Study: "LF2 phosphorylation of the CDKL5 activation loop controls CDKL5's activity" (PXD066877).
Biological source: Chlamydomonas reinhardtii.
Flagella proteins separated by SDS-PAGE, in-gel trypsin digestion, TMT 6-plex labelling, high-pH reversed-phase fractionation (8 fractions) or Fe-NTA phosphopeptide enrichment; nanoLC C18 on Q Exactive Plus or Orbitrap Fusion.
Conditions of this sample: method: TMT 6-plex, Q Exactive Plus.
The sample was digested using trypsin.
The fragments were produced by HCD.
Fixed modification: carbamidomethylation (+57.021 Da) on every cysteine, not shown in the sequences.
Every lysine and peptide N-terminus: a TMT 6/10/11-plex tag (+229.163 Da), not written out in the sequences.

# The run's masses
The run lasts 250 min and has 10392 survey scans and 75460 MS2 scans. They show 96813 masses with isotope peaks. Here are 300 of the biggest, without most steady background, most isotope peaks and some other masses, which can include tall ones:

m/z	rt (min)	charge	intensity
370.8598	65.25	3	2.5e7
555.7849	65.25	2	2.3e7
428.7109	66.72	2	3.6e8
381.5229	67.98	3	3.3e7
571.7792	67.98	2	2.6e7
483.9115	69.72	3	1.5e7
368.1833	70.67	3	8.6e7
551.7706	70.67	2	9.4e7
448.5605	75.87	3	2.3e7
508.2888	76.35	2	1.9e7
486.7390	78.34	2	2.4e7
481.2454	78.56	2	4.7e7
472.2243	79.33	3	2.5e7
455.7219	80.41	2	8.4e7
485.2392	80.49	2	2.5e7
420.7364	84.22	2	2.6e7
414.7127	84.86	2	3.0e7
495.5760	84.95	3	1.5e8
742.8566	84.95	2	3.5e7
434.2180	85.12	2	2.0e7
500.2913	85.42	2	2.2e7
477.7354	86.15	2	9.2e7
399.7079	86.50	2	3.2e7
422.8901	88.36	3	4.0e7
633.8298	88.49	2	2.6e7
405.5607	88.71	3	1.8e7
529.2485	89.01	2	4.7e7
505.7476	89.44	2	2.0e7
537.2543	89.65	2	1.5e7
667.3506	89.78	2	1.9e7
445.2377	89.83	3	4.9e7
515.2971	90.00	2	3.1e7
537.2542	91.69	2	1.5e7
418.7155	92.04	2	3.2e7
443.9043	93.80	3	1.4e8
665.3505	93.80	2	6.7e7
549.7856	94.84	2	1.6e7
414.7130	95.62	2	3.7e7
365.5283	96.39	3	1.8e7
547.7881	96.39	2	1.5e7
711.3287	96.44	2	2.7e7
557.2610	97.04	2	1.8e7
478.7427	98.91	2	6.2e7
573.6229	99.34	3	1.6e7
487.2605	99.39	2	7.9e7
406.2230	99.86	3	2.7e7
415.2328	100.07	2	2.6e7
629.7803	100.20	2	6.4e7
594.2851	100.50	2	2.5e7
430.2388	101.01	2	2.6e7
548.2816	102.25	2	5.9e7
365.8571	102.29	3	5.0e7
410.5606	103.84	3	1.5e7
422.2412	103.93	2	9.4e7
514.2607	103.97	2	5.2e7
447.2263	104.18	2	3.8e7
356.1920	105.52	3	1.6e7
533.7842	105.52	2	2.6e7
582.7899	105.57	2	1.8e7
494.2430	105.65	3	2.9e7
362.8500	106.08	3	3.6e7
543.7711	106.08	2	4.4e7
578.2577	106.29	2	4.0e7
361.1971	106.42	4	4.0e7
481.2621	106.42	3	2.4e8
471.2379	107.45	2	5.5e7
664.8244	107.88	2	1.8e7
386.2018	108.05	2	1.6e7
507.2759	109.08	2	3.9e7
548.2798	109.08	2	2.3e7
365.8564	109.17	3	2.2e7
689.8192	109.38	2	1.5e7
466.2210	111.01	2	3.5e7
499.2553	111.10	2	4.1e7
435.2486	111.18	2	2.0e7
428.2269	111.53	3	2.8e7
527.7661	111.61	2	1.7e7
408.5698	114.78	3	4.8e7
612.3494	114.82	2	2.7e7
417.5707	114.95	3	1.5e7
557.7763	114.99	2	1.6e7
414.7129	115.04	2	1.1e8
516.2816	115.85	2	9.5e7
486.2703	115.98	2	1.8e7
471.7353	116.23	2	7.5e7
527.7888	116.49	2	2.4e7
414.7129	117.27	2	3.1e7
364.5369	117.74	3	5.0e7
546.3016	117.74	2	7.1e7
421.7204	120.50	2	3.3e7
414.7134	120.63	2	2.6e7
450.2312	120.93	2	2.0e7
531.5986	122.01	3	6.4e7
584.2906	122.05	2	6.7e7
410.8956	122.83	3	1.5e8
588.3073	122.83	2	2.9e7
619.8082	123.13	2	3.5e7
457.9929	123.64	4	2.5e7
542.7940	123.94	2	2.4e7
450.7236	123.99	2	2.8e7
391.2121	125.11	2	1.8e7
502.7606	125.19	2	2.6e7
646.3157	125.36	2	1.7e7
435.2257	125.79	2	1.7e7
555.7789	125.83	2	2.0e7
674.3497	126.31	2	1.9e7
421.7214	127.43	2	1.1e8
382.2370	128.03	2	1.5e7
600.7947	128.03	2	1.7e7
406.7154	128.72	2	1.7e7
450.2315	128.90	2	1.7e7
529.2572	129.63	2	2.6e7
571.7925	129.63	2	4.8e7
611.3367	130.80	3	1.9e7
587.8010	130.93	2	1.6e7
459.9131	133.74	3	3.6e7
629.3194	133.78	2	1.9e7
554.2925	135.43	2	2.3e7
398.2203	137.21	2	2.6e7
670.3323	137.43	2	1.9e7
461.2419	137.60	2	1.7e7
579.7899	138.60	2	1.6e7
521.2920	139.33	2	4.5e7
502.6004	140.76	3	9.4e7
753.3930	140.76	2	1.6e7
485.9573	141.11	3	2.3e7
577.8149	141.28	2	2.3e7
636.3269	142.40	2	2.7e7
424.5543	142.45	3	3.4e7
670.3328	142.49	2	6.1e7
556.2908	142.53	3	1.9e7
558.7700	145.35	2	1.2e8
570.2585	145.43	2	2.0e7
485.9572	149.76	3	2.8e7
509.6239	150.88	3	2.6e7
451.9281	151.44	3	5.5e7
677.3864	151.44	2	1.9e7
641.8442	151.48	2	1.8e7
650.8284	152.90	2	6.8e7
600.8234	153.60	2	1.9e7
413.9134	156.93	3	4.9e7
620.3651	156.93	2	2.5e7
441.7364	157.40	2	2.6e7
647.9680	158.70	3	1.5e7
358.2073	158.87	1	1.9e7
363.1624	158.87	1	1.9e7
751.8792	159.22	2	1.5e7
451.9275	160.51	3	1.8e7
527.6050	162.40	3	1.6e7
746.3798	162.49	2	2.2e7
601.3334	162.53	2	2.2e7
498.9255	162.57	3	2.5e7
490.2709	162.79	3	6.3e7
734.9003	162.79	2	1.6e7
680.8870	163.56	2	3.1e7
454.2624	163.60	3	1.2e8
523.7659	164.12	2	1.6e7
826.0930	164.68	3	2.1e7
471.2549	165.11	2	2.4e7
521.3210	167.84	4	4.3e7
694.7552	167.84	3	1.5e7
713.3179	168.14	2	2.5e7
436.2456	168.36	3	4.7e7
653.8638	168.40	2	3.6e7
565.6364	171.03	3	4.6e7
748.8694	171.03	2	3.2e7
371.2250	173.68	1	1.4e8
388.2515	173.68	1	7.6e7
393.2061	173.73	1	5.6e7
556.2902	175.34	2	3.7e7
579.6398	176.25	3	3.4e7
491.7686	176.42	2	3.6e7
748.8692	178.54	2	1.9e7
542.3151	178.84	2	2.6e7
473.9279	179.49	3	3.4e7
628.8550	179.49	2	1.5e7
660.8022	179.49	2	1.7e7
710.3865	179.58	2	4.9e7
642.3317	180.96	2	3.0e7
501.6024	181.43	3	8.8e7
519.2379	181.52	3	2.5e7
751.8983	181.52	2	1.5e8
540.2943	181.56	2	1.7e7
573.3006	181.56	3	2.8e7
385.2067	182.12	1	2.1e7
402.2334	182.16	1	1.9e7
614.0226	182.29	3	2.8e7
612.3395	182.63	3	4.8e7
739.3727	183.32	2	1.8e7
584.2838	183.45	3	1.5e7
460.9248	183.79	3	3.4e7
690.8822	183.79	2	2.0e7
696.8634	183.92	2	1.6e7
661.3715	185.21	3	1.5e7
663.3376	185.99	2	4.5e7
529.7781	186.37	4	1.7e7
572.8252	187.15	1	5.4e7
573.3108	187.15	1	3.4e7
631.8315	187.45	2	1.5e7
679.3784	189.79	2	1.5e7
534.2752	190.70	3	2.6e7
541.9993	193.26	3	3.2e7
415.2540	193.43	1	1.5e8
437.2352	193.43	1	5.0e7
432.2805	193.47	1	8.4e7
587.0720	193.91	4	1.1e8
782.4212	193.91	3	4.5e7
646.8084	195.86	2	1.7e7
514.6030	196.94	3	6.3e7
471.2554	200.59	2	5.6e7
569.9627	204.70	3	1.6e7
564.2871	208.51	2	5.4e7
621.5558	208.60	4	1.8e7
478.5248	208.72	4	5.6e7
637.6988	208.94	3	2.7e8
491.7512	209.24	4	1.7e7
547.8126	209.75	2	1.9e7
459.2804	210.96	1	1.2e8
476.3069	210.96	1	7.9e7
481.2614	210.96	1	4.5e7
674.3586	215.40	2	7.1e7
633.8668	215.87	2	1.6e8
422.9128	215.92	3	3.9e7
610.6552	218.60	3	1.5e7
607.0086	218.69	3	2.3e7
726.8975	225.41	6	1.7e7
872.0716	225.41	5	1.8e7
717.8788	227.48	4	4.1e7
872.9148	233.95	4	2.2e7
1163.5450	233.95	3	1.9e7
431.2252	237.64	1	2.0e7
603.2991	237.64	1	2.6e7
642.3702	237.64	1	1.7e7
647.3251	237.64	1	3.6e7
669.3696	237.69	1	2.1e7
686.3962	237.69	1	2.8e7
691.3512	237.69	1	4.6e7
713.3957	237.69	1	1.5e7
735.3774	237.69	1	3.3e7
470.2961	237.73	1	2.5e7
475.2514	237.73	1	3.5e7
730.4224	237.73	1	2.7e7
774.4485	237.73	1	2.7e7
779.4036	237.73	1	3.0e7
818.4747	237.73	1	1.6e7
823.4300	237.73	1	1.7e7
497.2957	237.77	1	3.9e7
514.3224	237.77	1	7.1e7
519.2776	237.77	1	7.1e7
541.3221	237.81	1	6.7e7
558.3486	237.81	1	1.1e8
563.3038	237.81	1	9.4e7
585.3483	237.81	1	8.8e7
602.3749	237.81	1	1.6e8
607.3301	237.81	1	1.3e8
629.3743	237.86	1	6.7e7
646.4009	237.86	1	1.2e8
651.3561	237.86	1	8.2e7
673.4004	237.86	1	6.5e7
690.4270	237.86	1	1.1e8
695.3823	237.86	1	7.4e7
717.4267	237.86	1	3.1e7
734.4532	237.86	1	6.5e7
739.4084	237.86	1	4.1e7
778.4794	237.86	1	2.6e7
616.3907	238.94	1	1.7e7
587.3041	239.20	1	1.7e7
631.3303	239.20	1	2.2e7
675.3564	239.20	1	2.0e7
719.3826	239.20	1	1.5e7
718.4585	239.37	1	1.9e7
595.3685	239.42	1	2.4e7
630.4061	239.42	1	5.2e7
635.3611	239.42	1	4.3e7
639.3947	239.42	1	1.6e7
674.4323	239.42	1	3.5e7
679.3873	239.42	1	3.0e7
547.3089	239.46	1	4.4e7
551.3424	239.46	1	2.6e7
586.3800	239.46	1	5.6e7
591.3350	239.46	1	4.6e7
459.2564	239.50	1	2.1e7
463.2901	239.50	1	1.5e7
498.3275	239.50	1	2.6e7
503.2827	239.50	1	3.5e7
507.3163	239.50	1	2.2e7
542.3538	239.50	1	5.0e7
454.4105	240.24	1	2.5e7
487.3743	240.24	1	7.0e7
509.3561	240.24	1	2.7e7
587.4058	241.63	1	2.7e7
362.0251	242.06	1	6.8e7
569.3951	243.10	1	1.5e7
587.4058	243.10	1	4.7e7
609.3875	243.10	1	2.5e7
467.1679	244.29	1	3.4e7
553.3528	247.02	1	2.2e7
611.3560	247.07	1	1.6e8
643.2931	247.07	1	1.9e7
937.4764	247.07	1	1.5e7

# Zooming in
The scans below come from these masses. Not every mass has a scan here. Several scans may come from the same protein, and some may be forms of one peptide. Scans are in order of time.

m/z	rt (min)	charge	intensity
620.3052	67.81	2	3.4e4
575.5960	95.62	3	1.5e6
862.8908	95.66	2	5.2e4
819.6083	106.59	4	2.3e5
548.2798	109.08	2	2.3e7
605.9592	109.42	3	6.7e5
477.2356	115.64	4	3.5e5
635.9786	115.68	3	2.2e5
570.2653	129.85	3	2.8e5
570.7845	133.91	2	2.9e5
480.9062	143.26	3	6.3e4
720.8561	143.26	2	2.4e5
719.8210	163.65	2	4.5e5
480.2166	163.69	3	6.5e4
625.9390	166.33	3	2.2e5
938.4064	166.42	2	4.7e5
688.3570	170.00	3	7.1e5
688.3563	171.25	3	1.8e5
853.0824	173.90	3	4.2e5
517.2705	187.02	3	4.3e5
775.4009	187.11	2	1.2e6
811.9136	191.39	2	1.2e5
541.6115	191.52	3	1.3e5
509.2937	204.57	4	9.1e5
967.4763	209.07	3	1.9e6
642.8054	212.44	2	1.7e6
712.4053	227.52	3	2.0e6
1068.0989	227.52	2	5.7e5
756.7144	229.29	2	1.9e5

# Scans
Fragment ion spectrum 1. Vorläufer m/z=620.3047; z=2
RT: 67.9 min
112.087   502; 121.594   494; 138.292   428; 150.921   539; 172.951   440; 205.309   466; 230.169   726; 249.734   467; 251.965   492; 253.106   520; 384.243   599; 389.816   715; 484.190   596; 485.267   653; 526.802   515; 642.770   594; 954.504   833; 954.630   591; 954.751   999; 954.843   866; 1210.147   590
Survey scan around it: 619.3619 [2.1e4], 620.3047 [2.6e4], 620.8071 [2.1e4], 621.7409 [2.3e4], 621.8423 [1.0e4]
Fragment assignments: none
Shortlist: no reliable match

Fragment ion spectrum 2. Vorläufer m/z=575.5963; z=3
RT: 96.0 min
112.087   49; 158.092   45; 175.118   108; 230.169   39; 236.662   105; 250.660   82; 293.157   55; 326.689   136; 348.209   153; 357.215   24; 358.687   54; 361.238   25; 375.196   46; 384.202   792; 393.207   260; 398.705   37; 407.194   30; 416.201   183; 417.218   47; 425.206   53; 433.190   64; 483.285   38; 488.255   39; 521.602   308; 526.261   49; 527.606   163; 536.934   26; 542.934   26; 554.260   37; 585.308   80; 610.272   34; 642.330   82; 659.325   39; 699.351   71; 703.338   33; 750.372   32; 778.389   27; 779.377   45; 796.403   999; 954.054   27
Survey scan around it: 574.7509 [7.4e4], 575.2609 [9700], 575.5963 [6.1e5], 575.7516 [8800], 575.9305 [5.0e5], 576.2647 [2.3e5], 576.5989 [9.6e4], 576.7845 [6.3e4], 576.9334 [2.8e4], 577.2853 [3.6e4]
Fragment assignments:
mz,ion
175.118,y1
417.218,y5
488.255,y6
585.308,y7
293.157,y7²⁺
642.330,y8
699.351,y9
796.403,y10
398.705,y10²⁺
250.660,b3²⁺
158.092,y1-NH3
779.377,y10-NH3
483.285,b3-NH3
358.687,b5-H3PO4²⁺
416.201,b6-H3PO4²⁺
542.934,precursor-H3PO4³⁺
554.260,precursor-CH4SO³⁺
112.087,imm R-NH3
230.169,whole tag
Shortlist:
1. GGRM(ox)S(ph)DPGGPAGGGAR [0.99]
Protein: Uncharacterized protein (CHLRE_11g479550v5, A0A2K3D8K9)

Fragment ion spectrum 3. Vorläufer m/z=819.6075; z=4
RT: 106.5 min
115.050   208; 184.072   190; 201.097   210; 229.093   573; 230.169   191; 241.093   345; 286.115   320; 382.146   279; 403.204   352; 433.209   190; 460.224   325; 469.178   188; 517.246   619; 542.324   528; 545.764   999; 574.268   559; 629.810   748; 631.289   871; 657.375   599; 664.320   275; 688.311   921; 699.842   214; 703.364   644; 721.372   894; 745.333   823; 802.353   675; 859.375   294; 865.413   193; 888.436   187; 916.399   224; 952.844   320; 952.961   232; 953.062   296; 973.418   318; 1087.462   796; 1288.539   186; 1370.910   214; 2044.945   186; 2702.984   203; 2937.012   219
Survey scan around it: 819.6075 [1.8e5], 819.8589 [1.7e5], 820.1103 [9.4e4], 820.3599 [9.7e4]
Fragment assignments:
mz,ion
403.204,y5
460.224,y6
517.246,y7
574.268,y8
631.289,y9
688.311,y10
745.333,y11
802.353,y12
859.375,y13
916.399,y14
973.418,y15
1087.462,y17
1288.539,y20
865.413,b5
433.209,b5²⁺
545.764,b7²⁺
629.810,b9²⁺
542.324,b3-H3PO4
664.320,b10-H2O²⁺
699.842,b11-H2O²⁺
888.436,b18-H3PO4²⁺
115.050,internal GG
229.093,internal GGGG
230.169,whole tag
Shortlist:
1. S(ph)RSPQPQPASADGGGGGGGGGGSGGGGGGGGGGGGGGGGR [0.60]
2. SRS(ph)PQPQPASADGGGGGGGGGGSGGGGGGGGGGGGGGGGR [0.25]
Positional isomers that this scan does not fully resolve.
Protein: Uncharacterized protein (CHLRE_11g479550v5, A0A2K3D8K9)

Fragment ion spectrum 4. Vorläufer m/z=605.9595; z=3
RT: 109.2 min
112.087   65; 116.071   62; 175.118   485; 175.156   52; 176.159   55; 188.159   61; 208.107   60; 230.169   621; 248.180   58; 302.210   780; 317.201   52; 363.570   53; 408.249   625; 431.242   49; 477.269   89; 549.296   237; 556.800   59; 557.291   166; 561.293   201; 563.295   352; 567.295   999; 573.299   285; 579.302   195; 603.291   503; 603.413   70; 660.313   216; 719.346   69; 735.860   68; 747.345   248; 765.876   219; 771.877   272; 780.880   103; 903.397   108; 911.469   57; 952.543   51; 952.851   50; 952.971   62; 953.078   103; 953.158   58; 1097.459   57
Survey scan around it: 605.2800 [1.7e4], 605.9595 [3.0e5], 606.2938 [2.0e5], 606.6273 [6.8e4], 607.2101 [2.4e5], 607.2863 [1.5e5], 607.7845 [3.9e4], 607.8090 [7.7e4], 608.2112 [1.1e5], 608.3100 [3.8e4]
Fragment assignments:
mz,ion
175.118,y1
603.413,y3
302.210,y3²⁺
408.249,y5²⁺
317.201,b1
431.242,b3
603.291,b5
660.313,b6
747.345,b7
903.397,b9-H3PO4
719.346,a7
573.299,precursor-H3PO4³⁺
112.087,imm R-NH3
230.169,whole tag
Shortlist:
1. SGGGDGSSS(ph)PDAKR [0.85]
2. SGGGDGSS(ph)SPDAKR [0.10]
Positional isomers that this scan does not fully resolve.
Protein: tRNA ligase phosphodiesterase domain-containing protein (CHLRE_07g352800v5, A0A2K3DLH3)

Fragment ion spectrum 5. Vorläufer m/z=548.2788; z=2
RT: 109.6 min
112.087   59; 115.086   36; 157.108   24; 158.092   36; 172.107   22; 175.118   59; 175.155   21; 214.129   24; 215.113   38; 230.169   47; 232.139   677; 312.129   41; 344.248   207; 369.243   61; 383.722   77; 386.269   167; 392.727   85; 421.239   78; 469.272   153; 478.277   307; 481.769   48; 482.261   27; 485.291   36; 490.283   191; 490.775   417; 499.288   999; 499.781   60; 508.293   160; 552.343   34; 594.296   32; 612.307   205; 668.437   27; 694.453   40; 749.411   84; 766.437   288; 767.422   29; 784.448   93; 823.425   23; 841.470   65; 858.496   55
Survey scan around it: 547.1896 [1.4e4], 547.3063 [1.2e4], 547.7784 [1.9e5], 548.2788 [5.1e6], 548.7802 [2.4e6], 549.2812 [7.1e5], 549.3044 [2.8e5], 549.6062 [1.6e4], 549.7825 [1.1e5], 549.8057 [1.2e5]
Fragment assignments: none
Shortlist: no peptide assigned

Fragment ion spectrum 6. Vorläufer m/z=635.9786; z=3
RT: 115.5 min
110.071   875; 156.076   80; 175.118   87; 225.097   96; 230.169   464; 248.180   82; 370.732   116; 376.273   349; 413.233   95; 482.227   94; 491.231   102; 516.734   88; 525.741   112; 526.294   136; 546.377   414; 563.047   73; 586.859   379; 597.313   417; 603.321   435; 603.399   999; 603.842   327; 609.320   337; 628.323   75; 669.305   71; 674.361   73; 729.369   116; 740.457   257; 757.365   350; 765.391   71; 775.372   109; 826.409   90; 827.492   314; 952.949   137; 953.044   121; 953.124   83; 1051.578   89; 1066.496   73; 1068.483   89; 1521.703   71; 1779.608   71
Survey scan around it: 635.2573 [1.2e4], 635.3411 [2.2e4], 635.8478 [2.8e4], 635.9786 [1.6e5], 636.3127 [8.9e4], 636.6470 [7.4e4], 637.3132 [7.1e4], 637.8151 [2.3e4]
Fragment assignments:
mz,ion
376.273,y1
546.377,y3
603.399,y4
740.457,y5
370.732,y5²⁺
827.492,y6
1051.578,y8
526.294,y8²⁺
413.233,b3-H3PO4
628.323,b6-H3PO4
757.365,b7-H3PO4
491.231,b9-H3PO4²⁺
1068.483,b10-H3PO4
603.321,precursor-H3PO4³⁺
225.097,internal HS
110.071,imm H
230.169,whole tag
Shortlist:
1. GGS(ph)GTGEHSSHGGLK [0.85]
2. GGSGT(ph)GEHSSHGGLK [0.15]
Positional isomers that this scan does not fully resolve.
Protein: Uncharacterized protein (CHLRE_04g223550v5, A0A2K3DUF3)

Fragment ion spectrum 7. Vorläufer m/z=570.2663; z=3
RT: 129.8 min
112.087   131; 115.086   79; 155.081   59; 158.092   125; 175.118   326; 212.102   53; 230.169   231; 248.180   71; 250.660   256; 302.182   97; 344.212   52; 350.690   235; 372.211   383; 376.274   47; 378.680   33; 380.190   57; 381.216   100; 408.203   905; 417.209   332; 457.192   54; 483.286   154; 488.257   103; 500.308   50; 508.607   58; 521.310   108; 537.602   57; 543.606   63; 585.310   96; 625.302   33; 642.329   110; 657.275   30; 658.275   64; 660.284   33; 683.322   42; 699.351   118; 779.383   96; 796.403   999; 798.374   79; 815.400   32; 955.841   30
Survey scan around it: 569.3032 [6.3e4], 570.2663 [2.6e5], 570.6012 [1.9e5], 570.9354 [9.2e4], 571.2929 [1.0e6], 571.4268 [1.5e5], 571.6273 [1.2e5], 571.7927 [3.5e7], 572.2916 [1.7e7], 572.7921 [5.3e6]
Relative to scan 2, this peptide measures about 15.99 Da lighter. The peaks in common include scan 2's b3²⁺, y1, y6, y7, y8, y9 and y10.
Fragment assignments:
mz,ion
175.118,y1
488.257,y6
585.310,y7
642.329,y8
699.351,y9
796.403,y10
344.212,b2
500.308,b3
250.660,b3²⁺
457.192,b6²⁺
158.092,y1-NH3
625.302,y8-NH3
779.383,y10-NH3
483.286,b3-NH3
350.690,b5-H3PO4²⁺
815.400,b6-H3PO4
408.203,b6-H3PO4²⁺
683.322,b14-H3PO4²⁺
537.602,precursor-H3PO4³⁺
155.081,internal PG
212.102,internal PGG
380.190,internal PGGPA
112.087,imm R-NH3
230.169,whole tag
Shortlist:
1. GGRMS(ph)DPGGPAGGGAR [0.99]
Protein: Uncharacterized protein (CHLRE_11g479550v5, A0A2K3D8K9)

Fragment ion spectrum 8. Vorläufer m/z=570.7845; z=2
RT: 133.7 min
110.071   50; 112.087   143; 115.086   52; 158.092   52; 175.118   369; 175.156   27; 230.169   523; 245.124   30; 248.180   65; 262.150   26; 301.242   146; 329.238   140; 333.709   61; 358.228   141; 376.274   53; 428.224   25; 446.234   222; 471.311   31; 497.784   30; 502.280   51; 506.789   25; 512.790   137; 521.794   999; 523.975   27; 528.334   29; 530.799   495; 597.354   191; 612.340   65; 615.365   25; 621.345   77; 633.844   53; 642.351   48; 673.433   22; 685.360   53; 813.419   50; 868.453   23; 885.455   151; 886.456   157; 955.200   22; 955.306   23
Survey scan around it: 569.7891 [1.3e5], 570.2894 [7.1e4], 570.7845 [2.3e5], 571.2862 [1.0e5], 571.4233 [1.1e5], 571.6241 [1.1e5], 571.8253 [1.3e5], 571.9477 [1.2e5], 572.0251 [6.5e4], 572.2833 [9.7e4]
Fragment assignments:
mz,ion
175.118,y1
262.150,y2
446.234,y4
358.228,b1
471.311,b2
528.334,b3
158.092,y1-NH3
245.124,y2-NH3
428.224,y4-H2O
685.360,y7-H3PO4
597.354,b4-H3PO4
521.794,precursor-H3PO4²⁺
112.087,imm R-NH3
230.169,whole tag
Shortlist:
1. QLGS(ph)PSSR [0.90]
Protein: Uncharacterized protein (CHLRE_04g223550v5, A0A2K3DUF3)

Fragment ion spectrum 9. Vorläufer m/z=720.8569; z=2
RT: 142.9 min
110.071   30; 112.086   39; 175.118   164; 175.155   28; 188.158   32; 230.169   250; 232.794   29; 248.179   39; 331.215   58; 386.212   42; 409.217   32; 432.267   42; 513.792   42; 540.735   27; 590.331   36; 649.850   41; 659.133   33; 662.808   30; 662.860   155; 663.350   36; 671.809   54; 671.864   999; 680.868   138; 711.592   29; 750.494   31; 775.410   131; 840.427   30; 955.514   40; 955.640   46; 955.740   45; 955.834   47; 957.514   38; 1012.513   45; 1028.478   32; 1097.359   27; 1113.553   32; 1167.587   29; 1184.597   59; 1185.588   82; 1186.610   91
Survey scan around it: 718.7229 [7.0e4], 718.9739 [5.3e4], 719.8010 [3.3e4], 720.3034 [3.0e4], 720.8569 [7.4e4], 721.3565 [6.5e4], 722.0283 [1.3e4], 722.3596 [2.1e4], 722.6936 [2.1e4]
Fragment assignments:
mz,ion
175.118,y1
386.212,y3
331.215,b1
432.267,b2
590.331,b4
775.410,b6
840.427,y8-H3PO4
1012.513,y10-H3PO4
957.514,b8-H3PO4
671.864,precursor-H3PO4²⁺
112.086,imm R-NH3
230.169,whole tag
Shortlist:
1. TTASGQLS(ph)PNR [0.99]
Protein: Uncharacterized protein (CHLRE_11g479550v5, A0A2K3D8K9)

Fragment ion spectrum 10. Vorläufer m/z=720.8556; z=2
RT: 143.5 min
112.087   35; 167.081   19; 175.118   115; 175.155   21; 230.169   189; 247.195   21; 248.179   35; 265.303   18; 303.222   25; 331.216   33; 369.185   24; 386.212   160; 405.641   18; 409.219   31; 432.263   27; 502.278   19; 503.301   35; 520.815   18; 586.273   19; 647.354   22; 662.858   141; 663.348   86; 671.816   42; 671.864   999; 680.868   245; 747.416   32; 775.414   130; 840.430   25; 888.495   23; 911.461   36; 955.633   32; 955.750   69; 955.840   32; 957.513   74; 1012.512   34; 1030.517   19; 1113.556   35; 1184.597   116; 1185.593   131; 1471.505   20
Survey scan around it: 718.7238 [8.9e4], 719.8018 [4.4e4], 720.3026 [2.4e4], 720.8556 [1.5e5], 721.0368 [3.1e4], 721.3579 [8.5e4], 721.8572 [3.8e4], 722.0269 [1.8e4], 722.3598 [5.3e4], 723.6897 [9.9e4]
The same precursor as scan 9. Shared peaks include that scan's b1, b2, b6, y1 and y3.
Fragment assignments:
mz,ion
175.118,y1
386.212,y3
331.216,b1
432.263,b2
503.301,b3
647.354,b5
775.414,b6
888.495,b7
369.185,y3-NH3
840.430,y8-H3PO4
911.461,y9-H3PO4
1012.512,y10-H3PO4
957.513,b8-H3PO4
303.222,a1
747.416,a6
671.864,precursor-H3PO4²⁺
112.087,imm R-NH3
230.169,whole tag
Shortlist:
1. TTASGQLS(ph)PNR [0.99]
Protein: Uncharacterized protein (CHLRE_11g479550v5, A0A2K3D8K9)

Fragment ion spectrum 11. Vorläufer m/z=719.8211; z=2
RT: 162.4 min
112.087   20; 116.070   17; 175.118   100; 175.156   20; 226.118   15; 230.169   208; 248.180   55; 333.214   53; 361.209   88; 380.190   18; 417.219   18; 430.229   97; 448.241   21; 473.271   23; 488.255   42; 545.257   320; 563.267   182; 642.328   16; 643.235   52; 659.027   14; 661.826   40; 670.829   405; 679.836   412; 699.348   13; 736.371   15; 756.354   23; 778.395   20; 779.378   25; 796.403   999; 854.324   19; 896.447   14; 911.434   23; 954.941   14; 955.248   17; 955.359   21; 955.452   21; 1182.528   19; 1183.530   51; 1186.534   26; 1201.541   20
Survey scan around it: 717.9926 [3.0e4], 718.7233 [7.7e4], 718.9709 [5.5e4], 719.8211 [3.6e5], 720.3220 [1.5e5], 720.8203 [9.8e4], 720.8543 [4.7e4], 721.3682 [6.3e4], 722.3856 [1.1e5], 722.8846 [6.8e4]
Against scan 7, the neutral mass is about 270.15 Da lighter. Recurring here: scan 7's y1, y6, y8, y9 and y10.
Fragment assignments:
mz,ion
175.118,y1
417.219,y5
488.255,y6
642.328,y8
699.348,y9
796.403,y10
911.434,y11
361.209,b1
643.235,b3
854.324,b6
779.378,y10-NH3
430.229,b2-H3PO4
545.257,b3-H3PO4
756.354,b6-H3PO4
333.214,a1
670.829,precursor-H3PO4²⁺
226.118,internal GPA
380.190,internal PGGPA
112.087,imm R-NH3
230.169,whole tag
Shortlist:
1. MS(ph)DPGGPAGGGAR [0.99]
Protein: Uncharacterized protein (CHLRE_11g479550v5, A0A2K3D8K9)

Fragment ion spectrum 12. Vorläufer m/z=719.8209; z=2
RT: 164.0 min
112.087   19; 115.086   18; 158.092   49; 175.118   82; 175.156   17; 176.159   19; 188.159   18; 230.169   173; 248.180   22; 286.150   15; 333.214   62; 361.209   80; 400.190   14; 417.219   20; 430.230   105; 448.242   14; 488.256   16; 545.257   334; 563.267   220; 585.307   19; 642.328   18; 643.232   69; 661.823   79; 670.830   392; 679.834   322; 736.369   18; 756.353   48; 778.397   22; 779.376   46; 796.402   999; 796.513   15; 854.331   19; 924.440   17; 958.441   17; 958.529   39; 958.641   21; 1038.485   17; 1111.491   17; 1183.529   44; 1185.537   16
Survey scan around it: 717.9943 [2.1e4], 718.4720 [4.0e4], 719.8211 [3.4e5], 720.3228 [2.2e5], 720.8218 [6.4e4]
Same precursor as scan 11, but 2 min later. The peaks in common include scan 11's b1, b3, b6, y1, y5, y6, y8 and y10.
Fragment assignments:
mz,ion
175.118,y1
417.219,y5
488.256,y6
585.307,y7
642.328,y8
796.402,y10
361.209,b1
643.232,b3
854.331,b6
158.092,y1-NH3
286.150,y3-NH3
400.190,y5-NH3
779.376,y10-NH3
430.230,b2-H3PO4
545.257,b3-H3PO4
756.353,b6-H3PO4
924.440,b8-H3PO4
1038.485,b10-H3PO4
333.214,a1
670.830,precursor-H3PO4²⁺
112.087,imm R-NH3
230.169,whole tag
Shortlist:
1. MS(ph)DPGGPAGGGAR [0.99]
Protein: Uncharacterized protein (CHLRE_11g479550v5, A0A2K3D8K9)

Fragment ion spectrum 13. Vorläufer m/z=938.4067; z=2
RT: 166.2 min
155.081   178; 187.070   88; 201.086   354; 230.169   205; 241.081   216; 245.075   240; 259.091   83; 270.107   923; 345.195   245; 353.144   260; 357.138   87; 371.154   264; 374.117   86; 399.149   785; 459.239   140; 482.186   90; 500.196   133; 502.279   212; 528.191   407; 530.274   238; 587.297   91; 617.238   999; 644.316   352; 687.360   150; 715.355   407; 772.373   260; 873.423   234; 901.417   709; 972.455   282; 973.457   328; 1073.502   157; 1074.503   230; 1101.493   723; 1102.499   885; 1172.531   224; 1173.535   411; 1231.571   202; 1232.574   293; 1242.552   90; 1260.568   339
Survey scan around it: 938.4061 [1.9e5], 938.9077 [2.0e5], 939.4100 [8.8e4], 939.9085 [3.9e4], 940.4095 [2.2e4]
Fragment assignments:
mz,ion
617.238,y6
345.195,b1
459.239,b3
530.274,b4
587.297,b5
644.316,b6
715.355,b7
772.373,b8
901.417,b9
972.455,b10
1101.493,b11
1172.531,b12
201.086,y2-H2O
502.279,a4
687.360,a7
873.423,a9
1073.502,a11
270.107,internal PGD
357.138,internal SPGD
374.117,internal DEE
399.149,internal PGDE
528.191,internal PGDEE
230.169,whole tag
973.457,b10 13C
1102.499,b11 13C
Shortlist:
1. DGGAGGAGEAEASPGDEEA [0.99]
Protein: EF-hand domain-containing protein (CHLRE_07g347050v5, A0A2K3DL29)

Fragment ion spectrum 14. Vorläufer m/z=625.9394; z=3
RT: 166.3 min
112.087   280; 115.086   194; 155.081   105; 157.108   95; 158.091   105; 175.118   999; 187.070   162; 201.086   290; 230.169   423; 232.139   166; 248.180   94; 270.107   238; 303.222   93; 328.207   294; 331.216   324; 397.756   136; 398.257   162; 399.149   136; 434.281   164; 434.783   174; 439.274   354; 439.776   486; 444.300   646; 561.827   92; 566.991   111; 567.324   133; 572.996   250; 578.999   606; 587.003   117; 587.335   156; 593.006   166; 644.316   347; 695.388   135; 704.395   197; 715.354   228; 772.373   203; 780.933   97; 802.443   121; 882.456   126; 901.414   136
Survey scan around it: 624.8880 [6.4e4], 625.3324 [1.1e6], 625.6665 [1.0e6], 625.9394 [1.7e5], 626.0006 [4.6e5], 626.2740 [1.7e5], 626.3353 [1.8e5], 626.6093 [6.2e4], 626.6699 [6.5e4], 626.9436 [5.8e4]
Same neutral mass as scan 13, in a different charge state and at about the same time. Shared peaks include scan 13's b6, b7, b8 and b9.
Fragment assignments:
mz,ion
644.316,b6
715.354,b7
772.373,b8
901.414,b9
201.086,y2-H2O
230.169,whole tag
Shortlist:
1. DGGAGGAGEAEASPGDEEA [0.60]
Protein: EF-hand domain-containing protein (CHLRE_07g347050v5, A0A2K3DL29), if the peptide is right

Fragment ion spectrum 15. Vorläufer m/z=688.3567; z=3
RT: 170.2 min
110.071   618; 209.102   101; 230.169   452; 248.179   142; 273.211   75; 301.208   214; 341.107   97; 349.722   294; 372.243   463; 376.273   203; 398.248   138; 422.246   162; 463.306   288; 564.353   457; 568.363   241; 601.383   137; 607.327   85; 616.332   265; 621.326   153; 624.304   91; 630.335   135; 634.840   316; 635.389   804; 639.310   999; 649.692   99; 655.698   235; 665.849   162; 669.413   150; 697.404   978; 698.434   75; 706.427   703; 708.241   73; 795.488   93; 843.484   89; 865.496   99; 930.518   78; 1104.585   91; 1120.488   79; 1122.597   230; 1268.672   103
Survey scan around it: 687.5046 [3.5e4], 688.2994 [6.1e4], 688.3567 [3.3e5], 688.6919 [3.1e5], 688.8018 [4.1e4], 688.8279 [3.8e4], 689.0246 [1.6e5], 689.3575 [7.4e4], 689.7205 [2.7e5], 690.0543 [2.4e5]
Fragment assignments:
mz,ion
376.273,y1
463.306,y2
564.353,y3
635.389,y4
706.427,y5
843.484,y6
422.246,y6²⁺
930.518,y7
301.208,b1
372.243,b2
568.363,b4
697.404,b5
865.496,b7
1268.672,y11-H3PO4
634.840,y11-H3PO4²⁺
1122.597,b10-H3PO4
630.335,b11-H3PO4²⁺
665.849,b12-H3PO4²⁺
273.211,a1
669.413,a5
655.698,precursor-H3PO4³⁺
209.102,internal HA
110.071,imm H
230.169,whole tag
Shortlist:
1. AAPVEPAS(ph)TSHAATSK [0.65]
2. AAPVEPAST(ph)SHAATSK [0.30]
Positional isomers that this scan does not fully resolve.
Protein: EF-hand domain-containing protein (CHLRE_07g347050v5, A0A2K3DL29)

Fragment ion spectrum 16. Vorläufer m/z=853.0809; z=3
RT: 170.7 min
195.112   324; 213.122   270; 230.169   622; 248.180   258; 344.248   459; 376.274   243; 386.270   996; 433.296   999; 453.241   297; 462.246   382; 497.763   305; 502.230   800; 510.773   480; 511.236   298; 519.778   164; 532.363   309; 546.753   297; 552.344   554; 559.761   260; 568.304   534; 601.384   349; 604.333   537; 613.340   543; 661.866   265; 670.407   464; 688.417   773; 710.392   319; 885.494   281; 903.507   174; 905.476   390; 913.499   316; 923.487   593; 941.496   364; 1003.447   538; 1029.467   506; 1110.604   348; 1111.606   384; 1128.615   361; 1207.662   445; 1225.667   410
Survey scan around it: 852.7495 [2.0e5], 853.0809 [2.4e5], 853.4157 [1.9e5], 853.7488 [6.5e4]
Fragment assignments: none
Shortlist: unassigned

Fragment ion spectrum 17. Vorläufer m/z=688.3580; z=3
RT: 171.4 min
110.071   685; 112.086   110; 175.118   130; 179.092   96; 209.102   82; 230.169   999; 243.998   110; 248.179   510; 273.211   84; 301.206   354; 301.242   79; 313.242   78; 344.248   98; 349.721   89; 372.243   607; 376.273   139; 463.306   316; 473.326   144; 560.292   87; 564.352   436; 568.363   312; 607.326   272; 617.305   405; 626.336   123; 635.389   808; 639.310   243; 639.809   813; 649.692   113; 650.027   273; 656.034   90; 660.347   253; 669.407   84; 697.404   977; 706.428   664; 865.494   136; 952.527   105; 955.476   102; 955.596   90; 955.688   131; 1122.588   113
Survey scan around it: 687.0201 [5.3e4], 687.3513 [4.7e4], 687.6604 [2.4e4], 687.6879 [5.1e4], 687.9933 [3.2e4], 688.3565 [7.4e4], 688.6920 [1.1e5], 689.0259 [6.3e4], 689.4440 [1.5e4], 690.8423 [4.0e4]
Fragment assignments:
mz,ion
376.273,y1
463.306,y2
564.352,y3
635.389,y4
706.428,y5
301.206,b1
372.243,b2
568.363,b4
697.404,b5
865.494,b7
952.527,b8
1122.588,b10-H3PO4
273.211,a1
344.248,a2
669.407,a5
209.102,internal HA
110.071,imm H
230.169,whole tag
Shortlist:
1. AAPVEPASTS(ph)HAATSK [0.55]
2. AAPVEPAST(ph)SHAATSK [0.40]
3. AAPVEPAS(ph)TSHAATSK [0.05]
Positional isomers that this scan does not fully resolve.
Protein: EF-hand domain-containing protein (CHLRE_07g347050v5, A0A2K3DL29)

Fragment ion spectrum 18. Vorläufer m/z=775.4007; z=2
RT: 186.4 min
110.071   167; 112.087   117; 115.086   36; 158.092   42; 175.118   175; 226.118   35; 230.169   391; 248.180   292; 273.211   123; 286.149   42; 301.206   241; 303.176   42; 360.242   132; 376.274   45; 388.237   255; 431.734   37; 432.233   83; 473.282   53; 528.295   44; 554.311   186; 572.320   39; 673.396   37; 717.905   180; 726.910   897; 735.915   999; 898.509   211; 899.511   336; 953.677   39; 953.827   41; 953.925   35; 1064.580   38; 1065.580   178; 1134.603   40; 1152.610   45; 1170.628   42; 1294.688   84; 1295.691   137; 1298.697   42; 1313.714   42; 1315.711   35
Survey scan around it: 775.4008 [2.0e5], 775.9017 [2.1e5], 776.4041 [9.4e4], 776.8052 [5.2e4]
Fragment assignments:
mz,ion
175.118,y1
303.176,y3
473.282,y5
673.396,y7
898.509,y9
301.206,b1
388.237,b2
158.092,y1-NH3
286.149,y3-NH3
1064.580,y11-H3PO4
554.311,b4-H3PO4
273.211,a1
360.242,a2
112.087,imm R-NH3
230.169,whole tag
Shortlist:
1. ASPS(ph)PQTVAVAGR [0.99]
Protein: Uncharacterized protein (CHLRE_11g479550v5, A0A2K3D8K9)

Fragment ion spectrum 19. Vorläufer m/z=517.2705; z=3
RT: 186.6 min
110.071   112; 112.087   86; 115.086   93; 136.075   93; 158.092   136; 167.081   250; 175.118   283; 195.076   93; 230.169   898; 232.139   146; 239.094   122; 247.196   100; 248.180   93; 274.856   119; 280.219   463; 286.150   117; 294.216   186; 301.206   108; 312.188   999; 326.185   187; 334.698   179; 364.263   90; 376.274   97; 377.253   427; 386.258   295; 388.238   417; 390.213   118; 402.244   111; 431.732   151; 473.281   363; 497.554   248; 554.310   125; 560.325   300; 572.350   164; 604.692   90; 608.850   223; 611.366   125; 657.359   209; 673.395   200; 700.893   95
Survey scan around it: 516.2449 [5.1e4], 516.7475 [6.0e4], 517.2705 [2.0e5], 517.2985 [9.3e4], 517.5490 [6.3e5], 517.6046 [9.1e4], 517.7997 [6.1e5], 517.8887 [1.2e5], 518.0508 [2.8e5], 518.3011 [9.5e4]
The same neutral mass as scan 18, in a different charge state and at about the same time. Shared peaks include scan 18's b1, b2, y1, y5 and y7.
Fragment assignments:
mz,ion
175.118,y1
232.139,y2
402.244,y4
473.281,y5
572.350,y6
673.395,y7
301.206,b1
388.238,b2
158.092,y1-NH3
286.150,y3-NH3
554.310,b4-H3PO4
112.087,imm R-NH3
230.169,whole tag
Shortlist:
1. ASPS(ph)PQTVAVAGR [0.98]
Protein: Uncharacterized protein (CHLRE_11g479550v5, A0A2K3D8K9)

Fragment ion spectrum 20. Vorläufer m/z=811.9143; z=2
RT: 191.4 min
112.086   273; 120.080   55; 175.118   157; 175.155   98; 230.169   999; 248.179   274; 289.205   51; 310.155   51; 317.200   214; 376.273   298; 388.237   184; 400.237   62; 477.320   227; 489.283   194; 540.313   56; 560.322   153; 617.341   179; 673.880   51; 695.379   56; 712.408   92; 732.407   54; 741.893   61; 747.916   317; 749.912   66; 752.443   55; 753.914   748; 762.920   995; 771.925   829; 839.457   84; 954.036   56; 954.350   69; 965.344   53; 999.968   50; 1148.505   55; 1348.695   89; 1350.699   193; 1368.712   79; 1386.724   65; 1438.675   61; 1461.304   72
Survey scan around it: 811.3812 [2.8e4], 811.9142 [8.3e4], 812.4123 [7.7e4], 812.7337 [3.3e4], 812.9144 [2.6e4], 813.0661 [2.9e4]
Fragment assignments:
mz,ion
376.273,y1
477.320,y2
752.443,y4
317.200,b1
388.237,b2
489.283,b3
560.322,b4
617.341,b5
289.205,a1
762.920,precursor-H3PO4²⁺
120.080,imm F
230.169,whole tag
Shortlist:
1. SATAGSS(ph)FQTK [0.60]
2. SATAGS(ph)SFQTK [0.40]
Positional isomers that this scan does not fully resolve.
Protein: PPM-type phosphatase domain-containing protein (CHLRE_01g041450v5, A0A2K3E7E2)

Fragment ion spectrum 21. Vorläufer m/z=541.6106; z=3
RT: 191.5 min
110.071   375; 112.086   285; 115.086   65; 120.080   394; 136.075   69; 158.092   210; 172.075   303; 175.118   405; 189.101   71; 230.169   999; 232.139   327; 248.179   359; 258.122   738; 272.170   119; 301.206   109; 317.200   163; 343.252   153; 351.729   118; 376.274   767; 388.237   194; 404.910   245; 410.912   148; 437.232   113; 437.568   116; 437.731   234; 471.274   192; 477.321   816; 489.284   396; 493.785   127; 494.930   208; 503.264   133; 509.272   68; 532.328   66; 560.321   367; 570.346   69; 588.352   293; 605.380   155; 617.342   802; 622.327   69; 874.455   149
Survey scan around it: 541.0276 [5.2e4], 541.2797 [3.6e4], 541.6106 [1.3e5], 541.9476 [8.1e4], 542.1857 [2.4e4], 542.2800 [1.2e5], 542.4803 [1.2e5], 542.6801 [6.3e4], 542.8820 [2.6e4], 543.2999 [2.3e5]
Fragment assignments:
mz,ion
376.274,y1
477.321,y2
605.380,y3
317.200,b1
388.237,b2
489.284,b3
560.321,b4
617.342,b5
588.352,y3-NH3
471.274,b3-H2O
532.328,a4
120.080,imm F
230.169,whole tag
Shortlist:
1. SATAGSS(ph)FQTK [0.75]
2. SATAGS(ph)SFQTK [0.25]
Positional isomers that this scan does not fully resolve.
Protein: PPM-type phosphatase domain-containing protein (CHLRE_01g041450v5, A0A2K3E7E2)

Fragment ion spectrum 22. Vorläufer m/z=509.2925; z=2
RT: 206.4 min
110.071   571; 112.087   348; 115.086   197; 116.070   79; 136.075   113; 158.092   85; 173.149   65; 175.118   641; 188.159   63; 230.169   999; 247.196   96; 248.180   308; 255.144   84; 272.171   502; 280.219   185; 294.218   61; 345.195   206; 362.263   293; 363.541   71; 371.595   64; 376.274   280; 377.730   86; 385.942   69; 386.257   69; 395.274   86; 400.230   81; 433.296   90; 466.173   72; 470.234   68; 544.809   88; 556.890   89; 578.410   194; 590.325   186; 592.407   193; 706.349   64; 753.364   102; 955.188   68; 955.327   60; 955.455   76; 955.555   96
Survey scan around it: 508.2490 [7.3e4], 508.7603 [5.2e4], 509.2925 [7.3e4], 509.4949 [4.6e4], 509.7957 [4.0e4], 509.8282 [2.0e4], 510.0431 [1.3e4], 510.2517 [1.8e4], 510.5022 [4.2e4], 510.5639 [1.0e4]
Fragment assignments: none
Shortlist: unassigned

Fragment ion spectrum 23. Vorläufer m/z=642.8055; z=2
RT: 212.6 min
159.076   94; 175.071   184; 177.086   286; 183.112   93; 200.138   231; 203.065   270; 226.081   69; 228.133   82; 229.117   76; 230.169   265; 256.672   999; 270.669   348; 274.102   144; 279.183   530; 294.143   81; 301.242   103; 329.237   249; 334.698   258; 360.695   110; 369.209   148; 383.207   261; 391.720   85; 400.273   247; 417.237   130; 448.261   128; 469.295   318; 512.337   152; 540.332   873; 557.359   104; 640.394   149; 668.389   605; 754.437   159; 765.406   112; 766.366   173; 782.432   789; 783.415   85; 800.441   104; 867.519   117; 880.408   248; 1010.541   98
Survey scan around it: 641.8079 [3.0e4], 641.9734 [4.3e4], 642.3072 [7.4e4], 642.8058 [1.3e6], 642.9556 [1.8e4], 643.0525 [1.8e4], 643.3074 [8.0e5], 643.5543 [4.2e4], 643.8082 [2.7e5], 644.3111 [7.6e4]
Fragment assignments:
mz,ion
177.086,y2
329.237,b1
400.273,b2
766.366,b5
880.408,b6
159.076,y2-H2O
274.102,y3-H2O
469.295,b3-H3PO4
540.332,b4-H3PO4
668.389,b5-H3PO4
782.432,b6-H3PO4
1010.541,b8-H3PO4
301.242,a1
175.071,internal DS-CO
200.138,internal NI-CO
203.065,internal DS
228.133,internal NI
229.117,internal ID
230.169,whole tag
Shortlist:
1. VAS(ph)AQNIDSA [0.99]
Protein: Uncharacterized protein (CHLRE_16g680700v5, A8J3W1)

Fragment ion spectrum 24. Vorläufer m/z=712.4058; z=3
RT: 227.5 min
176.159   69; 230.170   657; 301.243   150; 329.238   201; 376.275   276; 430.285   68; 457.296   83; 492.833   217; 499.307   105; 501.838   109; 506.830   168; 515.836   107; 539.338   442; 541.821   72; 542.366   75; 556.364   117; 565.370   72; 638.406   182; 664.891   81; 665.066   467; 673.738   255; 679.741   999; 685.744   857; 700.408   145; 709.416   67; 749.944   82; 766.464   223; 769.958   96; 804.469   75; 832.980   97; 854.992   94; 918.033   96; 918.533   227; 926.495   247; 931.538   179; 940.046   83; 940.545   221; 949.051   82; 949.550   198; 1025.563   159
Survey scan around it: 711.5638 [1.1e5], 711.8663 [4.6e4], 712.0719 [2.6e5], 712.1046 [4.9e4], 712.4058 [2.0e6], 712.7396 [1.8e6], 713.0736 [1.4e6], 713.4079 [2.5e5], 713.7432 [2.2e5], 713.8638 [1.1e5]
Fragment assignments:
mz,ion
376.275,y1
539.338,y2
638.406,y3
766.464,y5
926.495,y6
1025.563,y7
769.958,y10²⁺
329.238,b1
430.285,b2
804.469,y11-H3PO4²⁺
854.992,y12-H3PO4²⁺
499.307,b3-H3PO4
457.296,b5-H3PO4²⁺
506.830,b6-H3PO4²⁺
556.364,b7-H3PO4²⁺
664.891,b9-H3PO4²⁺
700.408,b10-H3PO4²⁺
749.944,b11-H3PO4²⁺
301.243,a1
679.741,precursor-H3PO4³⁺
230.170,whole tag
Shortlist:
1. VTS(ph)KGVVCGAVYK [0.90]
Protein: Uncharacterized protein (CHLRE_16g680700v5, A8J3W1)

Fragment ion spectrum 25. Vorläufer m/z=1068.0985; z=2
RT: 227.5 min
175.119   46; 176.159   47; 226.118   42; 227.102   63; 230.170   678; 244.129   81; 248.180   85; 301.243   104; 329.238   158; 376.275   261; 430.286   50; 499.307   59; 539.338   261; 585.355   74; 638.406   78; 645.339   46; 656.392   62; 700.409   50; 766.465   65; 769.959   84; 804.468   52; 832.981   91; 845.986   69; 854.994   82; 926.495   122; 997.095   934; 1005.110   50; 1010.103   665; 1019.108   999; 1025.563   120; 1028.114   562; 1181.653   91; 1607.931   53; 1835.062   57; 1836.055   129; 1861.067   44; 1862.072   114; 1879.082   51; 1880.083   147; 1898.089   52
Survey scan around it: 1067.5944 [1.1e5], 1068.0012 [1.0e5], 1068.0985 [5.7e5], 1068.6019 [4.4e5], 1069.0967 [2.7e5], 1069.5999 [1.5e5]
The same neutral mass as scan 24, at another charge and at about the same time. Shared peaks include that scan's b2, y1, y2, y3, y5, y6, y7 and y10²⁺.
Fragment assignments:
mz,ion
376.275,y1
539.338,y2
638.406,y3
766.465,y5
926.495,y6
1025.563,y7
1181.653,y9
769.959,y10²⁺
329.238,b1
430.286,b2
1607.931,y11-H3PO4
804.468,y11-H3PO4²⁺
854.994,y12-H3PO4²⁺
499.307,b3-H3PO4
700.409,b10-H3PO4²⁺
301.243,a1
1019.108,precursor-H3PO4²⁺
230.170,whole tag
Shortlist:
1. VTS(ph)KGVVCGAVYK [0.99]
Protein: Uncharacterized protein (CHLRE_16g680700v5, A8J3W1)

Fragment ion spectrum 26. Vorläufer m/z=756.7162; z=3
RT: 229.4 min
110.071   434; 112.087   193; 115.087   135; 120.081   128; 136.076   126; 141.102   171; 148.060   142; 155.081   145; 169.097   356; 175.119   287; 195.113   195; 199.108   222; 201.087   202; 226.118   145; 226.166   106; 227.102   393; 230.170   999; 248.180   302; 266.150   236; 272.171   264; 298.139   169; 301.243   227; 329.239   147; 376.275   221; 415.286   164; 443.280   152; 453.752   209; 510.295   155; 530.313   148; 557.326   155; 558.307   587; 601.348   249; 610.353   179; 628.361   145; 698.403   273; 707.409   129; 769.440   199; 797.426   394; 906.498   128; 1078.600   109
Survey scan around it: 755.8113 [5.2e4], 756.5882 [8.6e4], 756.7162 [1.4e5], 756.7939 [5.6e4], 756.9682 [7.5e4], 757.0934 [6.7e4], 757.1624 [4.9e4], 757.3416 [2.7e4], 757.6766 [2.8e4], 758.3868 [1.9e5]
Fragment assignments:
mz,ion
376.275,y1
557.326,b4
628.361,b5
601.348,b8²⁺
415.286,y2-H2O
610.353,b5-H2O
230.170,whole tag
Shortlist:
1. AQAGAEKSAS(ph)NTT(ph)GK [0.10]
2. AQAGAEKSASNT(ph)T(ph)GK [0.10]
3. AQAGAEKSAS(ph)NT(ph)TGK [0.10]
Positional isomers that this scan does not fully resolve.
Protein: Uncharacterized protein (CHLRE_06g285401v5, A0A2K3DPX1), if the peptide is right

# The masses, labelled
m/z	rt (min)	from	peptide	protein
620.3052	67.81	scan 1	not assigned	-
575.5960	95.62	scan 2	GGRM(ox)S(ph)DPGGPAGGGAR	Uncharacterized protein (A0A2K3D8K9)
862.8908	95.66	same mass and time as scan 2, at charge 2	GGRM(ox)S(ph)DPGGPAGGGAR	Uncharacterized protein (A0A2K3D8K9)
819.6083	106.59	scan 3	S(ph)RSPQPQPASADGGGGGGGGGGSGGGGGGGGGGGGGGGGR (site uncertain)	Uncharacterized protein (A0A2K3D8K9)
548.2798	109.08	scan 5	not assigned	-
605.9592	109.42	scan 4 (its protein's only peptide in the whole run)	SGGGDGSSS(ph)PDAKR (site uncertain)	tRNA ligase phosphodiesterase domain-containing protein (A0A2K3DLH3) (rests on one peptide)
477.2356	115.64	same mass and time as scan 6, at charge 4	GGS(ph)GTGEHSSHGGLK (site uncertain)	Uncharacterized protein (A0A2K3DUF3)
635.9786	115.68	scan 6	GGS(ph)GTGEHSSHGGLK (site uncertain)	Uncharacterized protein (A0A2K3DUF3)
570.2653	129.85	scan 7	GGRMS(ph)DPGGPAGGGAR	Uncharacterized protein (A0A2K3D8K9)
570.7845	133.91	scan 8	QLGS(ph)PSSR	Uncharacterized protein (A0A2K3DUF3)
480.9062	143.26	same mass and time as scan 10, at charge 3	TTASGQLS(ph)PNR	Uncharacterized protein (A0A2K3D8K9)
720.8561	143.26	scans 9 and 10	TTASGQLS(ph)PNR	Uncharacterized protein (A0A2K3D8K9)
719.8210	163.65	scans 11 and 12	MS(ph)DPGGPAGGGAR	Uncharacterized protein (A0A2K3D8K9)
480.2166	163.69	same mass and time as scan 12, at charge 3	MS(ph)DPGGPAGGGAR	Uncharacterized protein (A0A2K3D8K9)
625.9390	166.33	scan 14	DGGAGGAGEAEASPGDEEA (uncertain)	EF-hand domain-containing protein (A0A2K3DL29), if the peptide is right
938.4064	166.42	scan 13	DGGAGGAGEAEASPGDEEA	EF-hand domain-containing protein (A0A2K3DL29)
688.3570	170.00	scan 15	AAPVEPAS(ph)TSHAATSK (site uncertain)	EF-hand domain-containing protein (A0A2K3DL29)
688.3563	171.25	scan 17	AAPVEPASTS(ph)HAATSK (site uncertain)	EF-hand domain-containing protein (A0A2K3DL29)
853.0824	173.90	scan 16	not assigned	-
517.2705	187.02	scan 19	ASPS(ph)PQTVAVAGR	Uncharacterized protein (A0A2K3D8K9)
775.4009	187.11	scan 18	ASPS(ph)PQTVAVAGR	Uncharacterized protein (A0A2K3D8K9)
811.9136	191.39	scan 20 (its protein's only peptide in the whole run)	SATAGSS(ph)FQTK (site uncertain)	PPM-type phosphatase domain-containing protein (A0A2K3E7E2) (rests on one peptide)
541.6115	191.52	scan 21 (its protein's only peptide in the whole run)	SATAGSS(ph)FQTK (site uncertain)	PPM-type phosphatase domain-containing protein (A0A2K3E7E2) (rests on one peptide)
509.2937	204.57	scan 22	not assigned	-
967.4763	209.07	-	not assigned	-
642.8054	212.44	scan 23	VAS(ph)AQNIDSA	Uncharacterized protein (A8J3W1)
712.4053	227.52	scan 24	VTS(ph)KGVVCGAVYK	Uncharacterized protein (A8J3W1)
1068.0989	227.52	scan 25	VTS(ph)KGVVCGAVYK	Uncharacterized protein (A8J3W1)
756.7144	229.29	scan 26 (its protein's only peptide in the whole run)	AQAGAEKSAS(ph)NTT(ph)GK (only a guess)	Uncharacterized protein (A0A2K3DPX1), if the peptide is right (rests on one peptide)

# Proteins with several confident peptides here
- Scans 2, 3, 7, 9, 10, 11, 12, 18 and 19: 5 peptides of Uncharacterized protein (CHLRE_11g479550v5, A0A2K3D8K9). These scans cover residues 637-649, 955-970, 1011-1050 and 1125-1135 of its 1357 residues.
- Scans 6 and 8: 2 peptides of Uncharacterized protein (CHLRE_04g223550v5, A0A2K3DUF3). These scans cover residues 803-810 and 1409-1423 of its 1784 residues.
- Scans 13, 15 and 17: 2 peptides of EF-hand domain-containing protein (CHLRE_07g347050v5, A0A2K3DL29). These scans cover residues 57-72 and 482-500 of its 500 residues. Scan 14 may belong here too.
- Scans 23, 24 and 25: 2 peptides of Uncharacterized protein (CHLRE_16g680700v5, A8J3W1). These scans cover residues 266-288 of its 288 residues.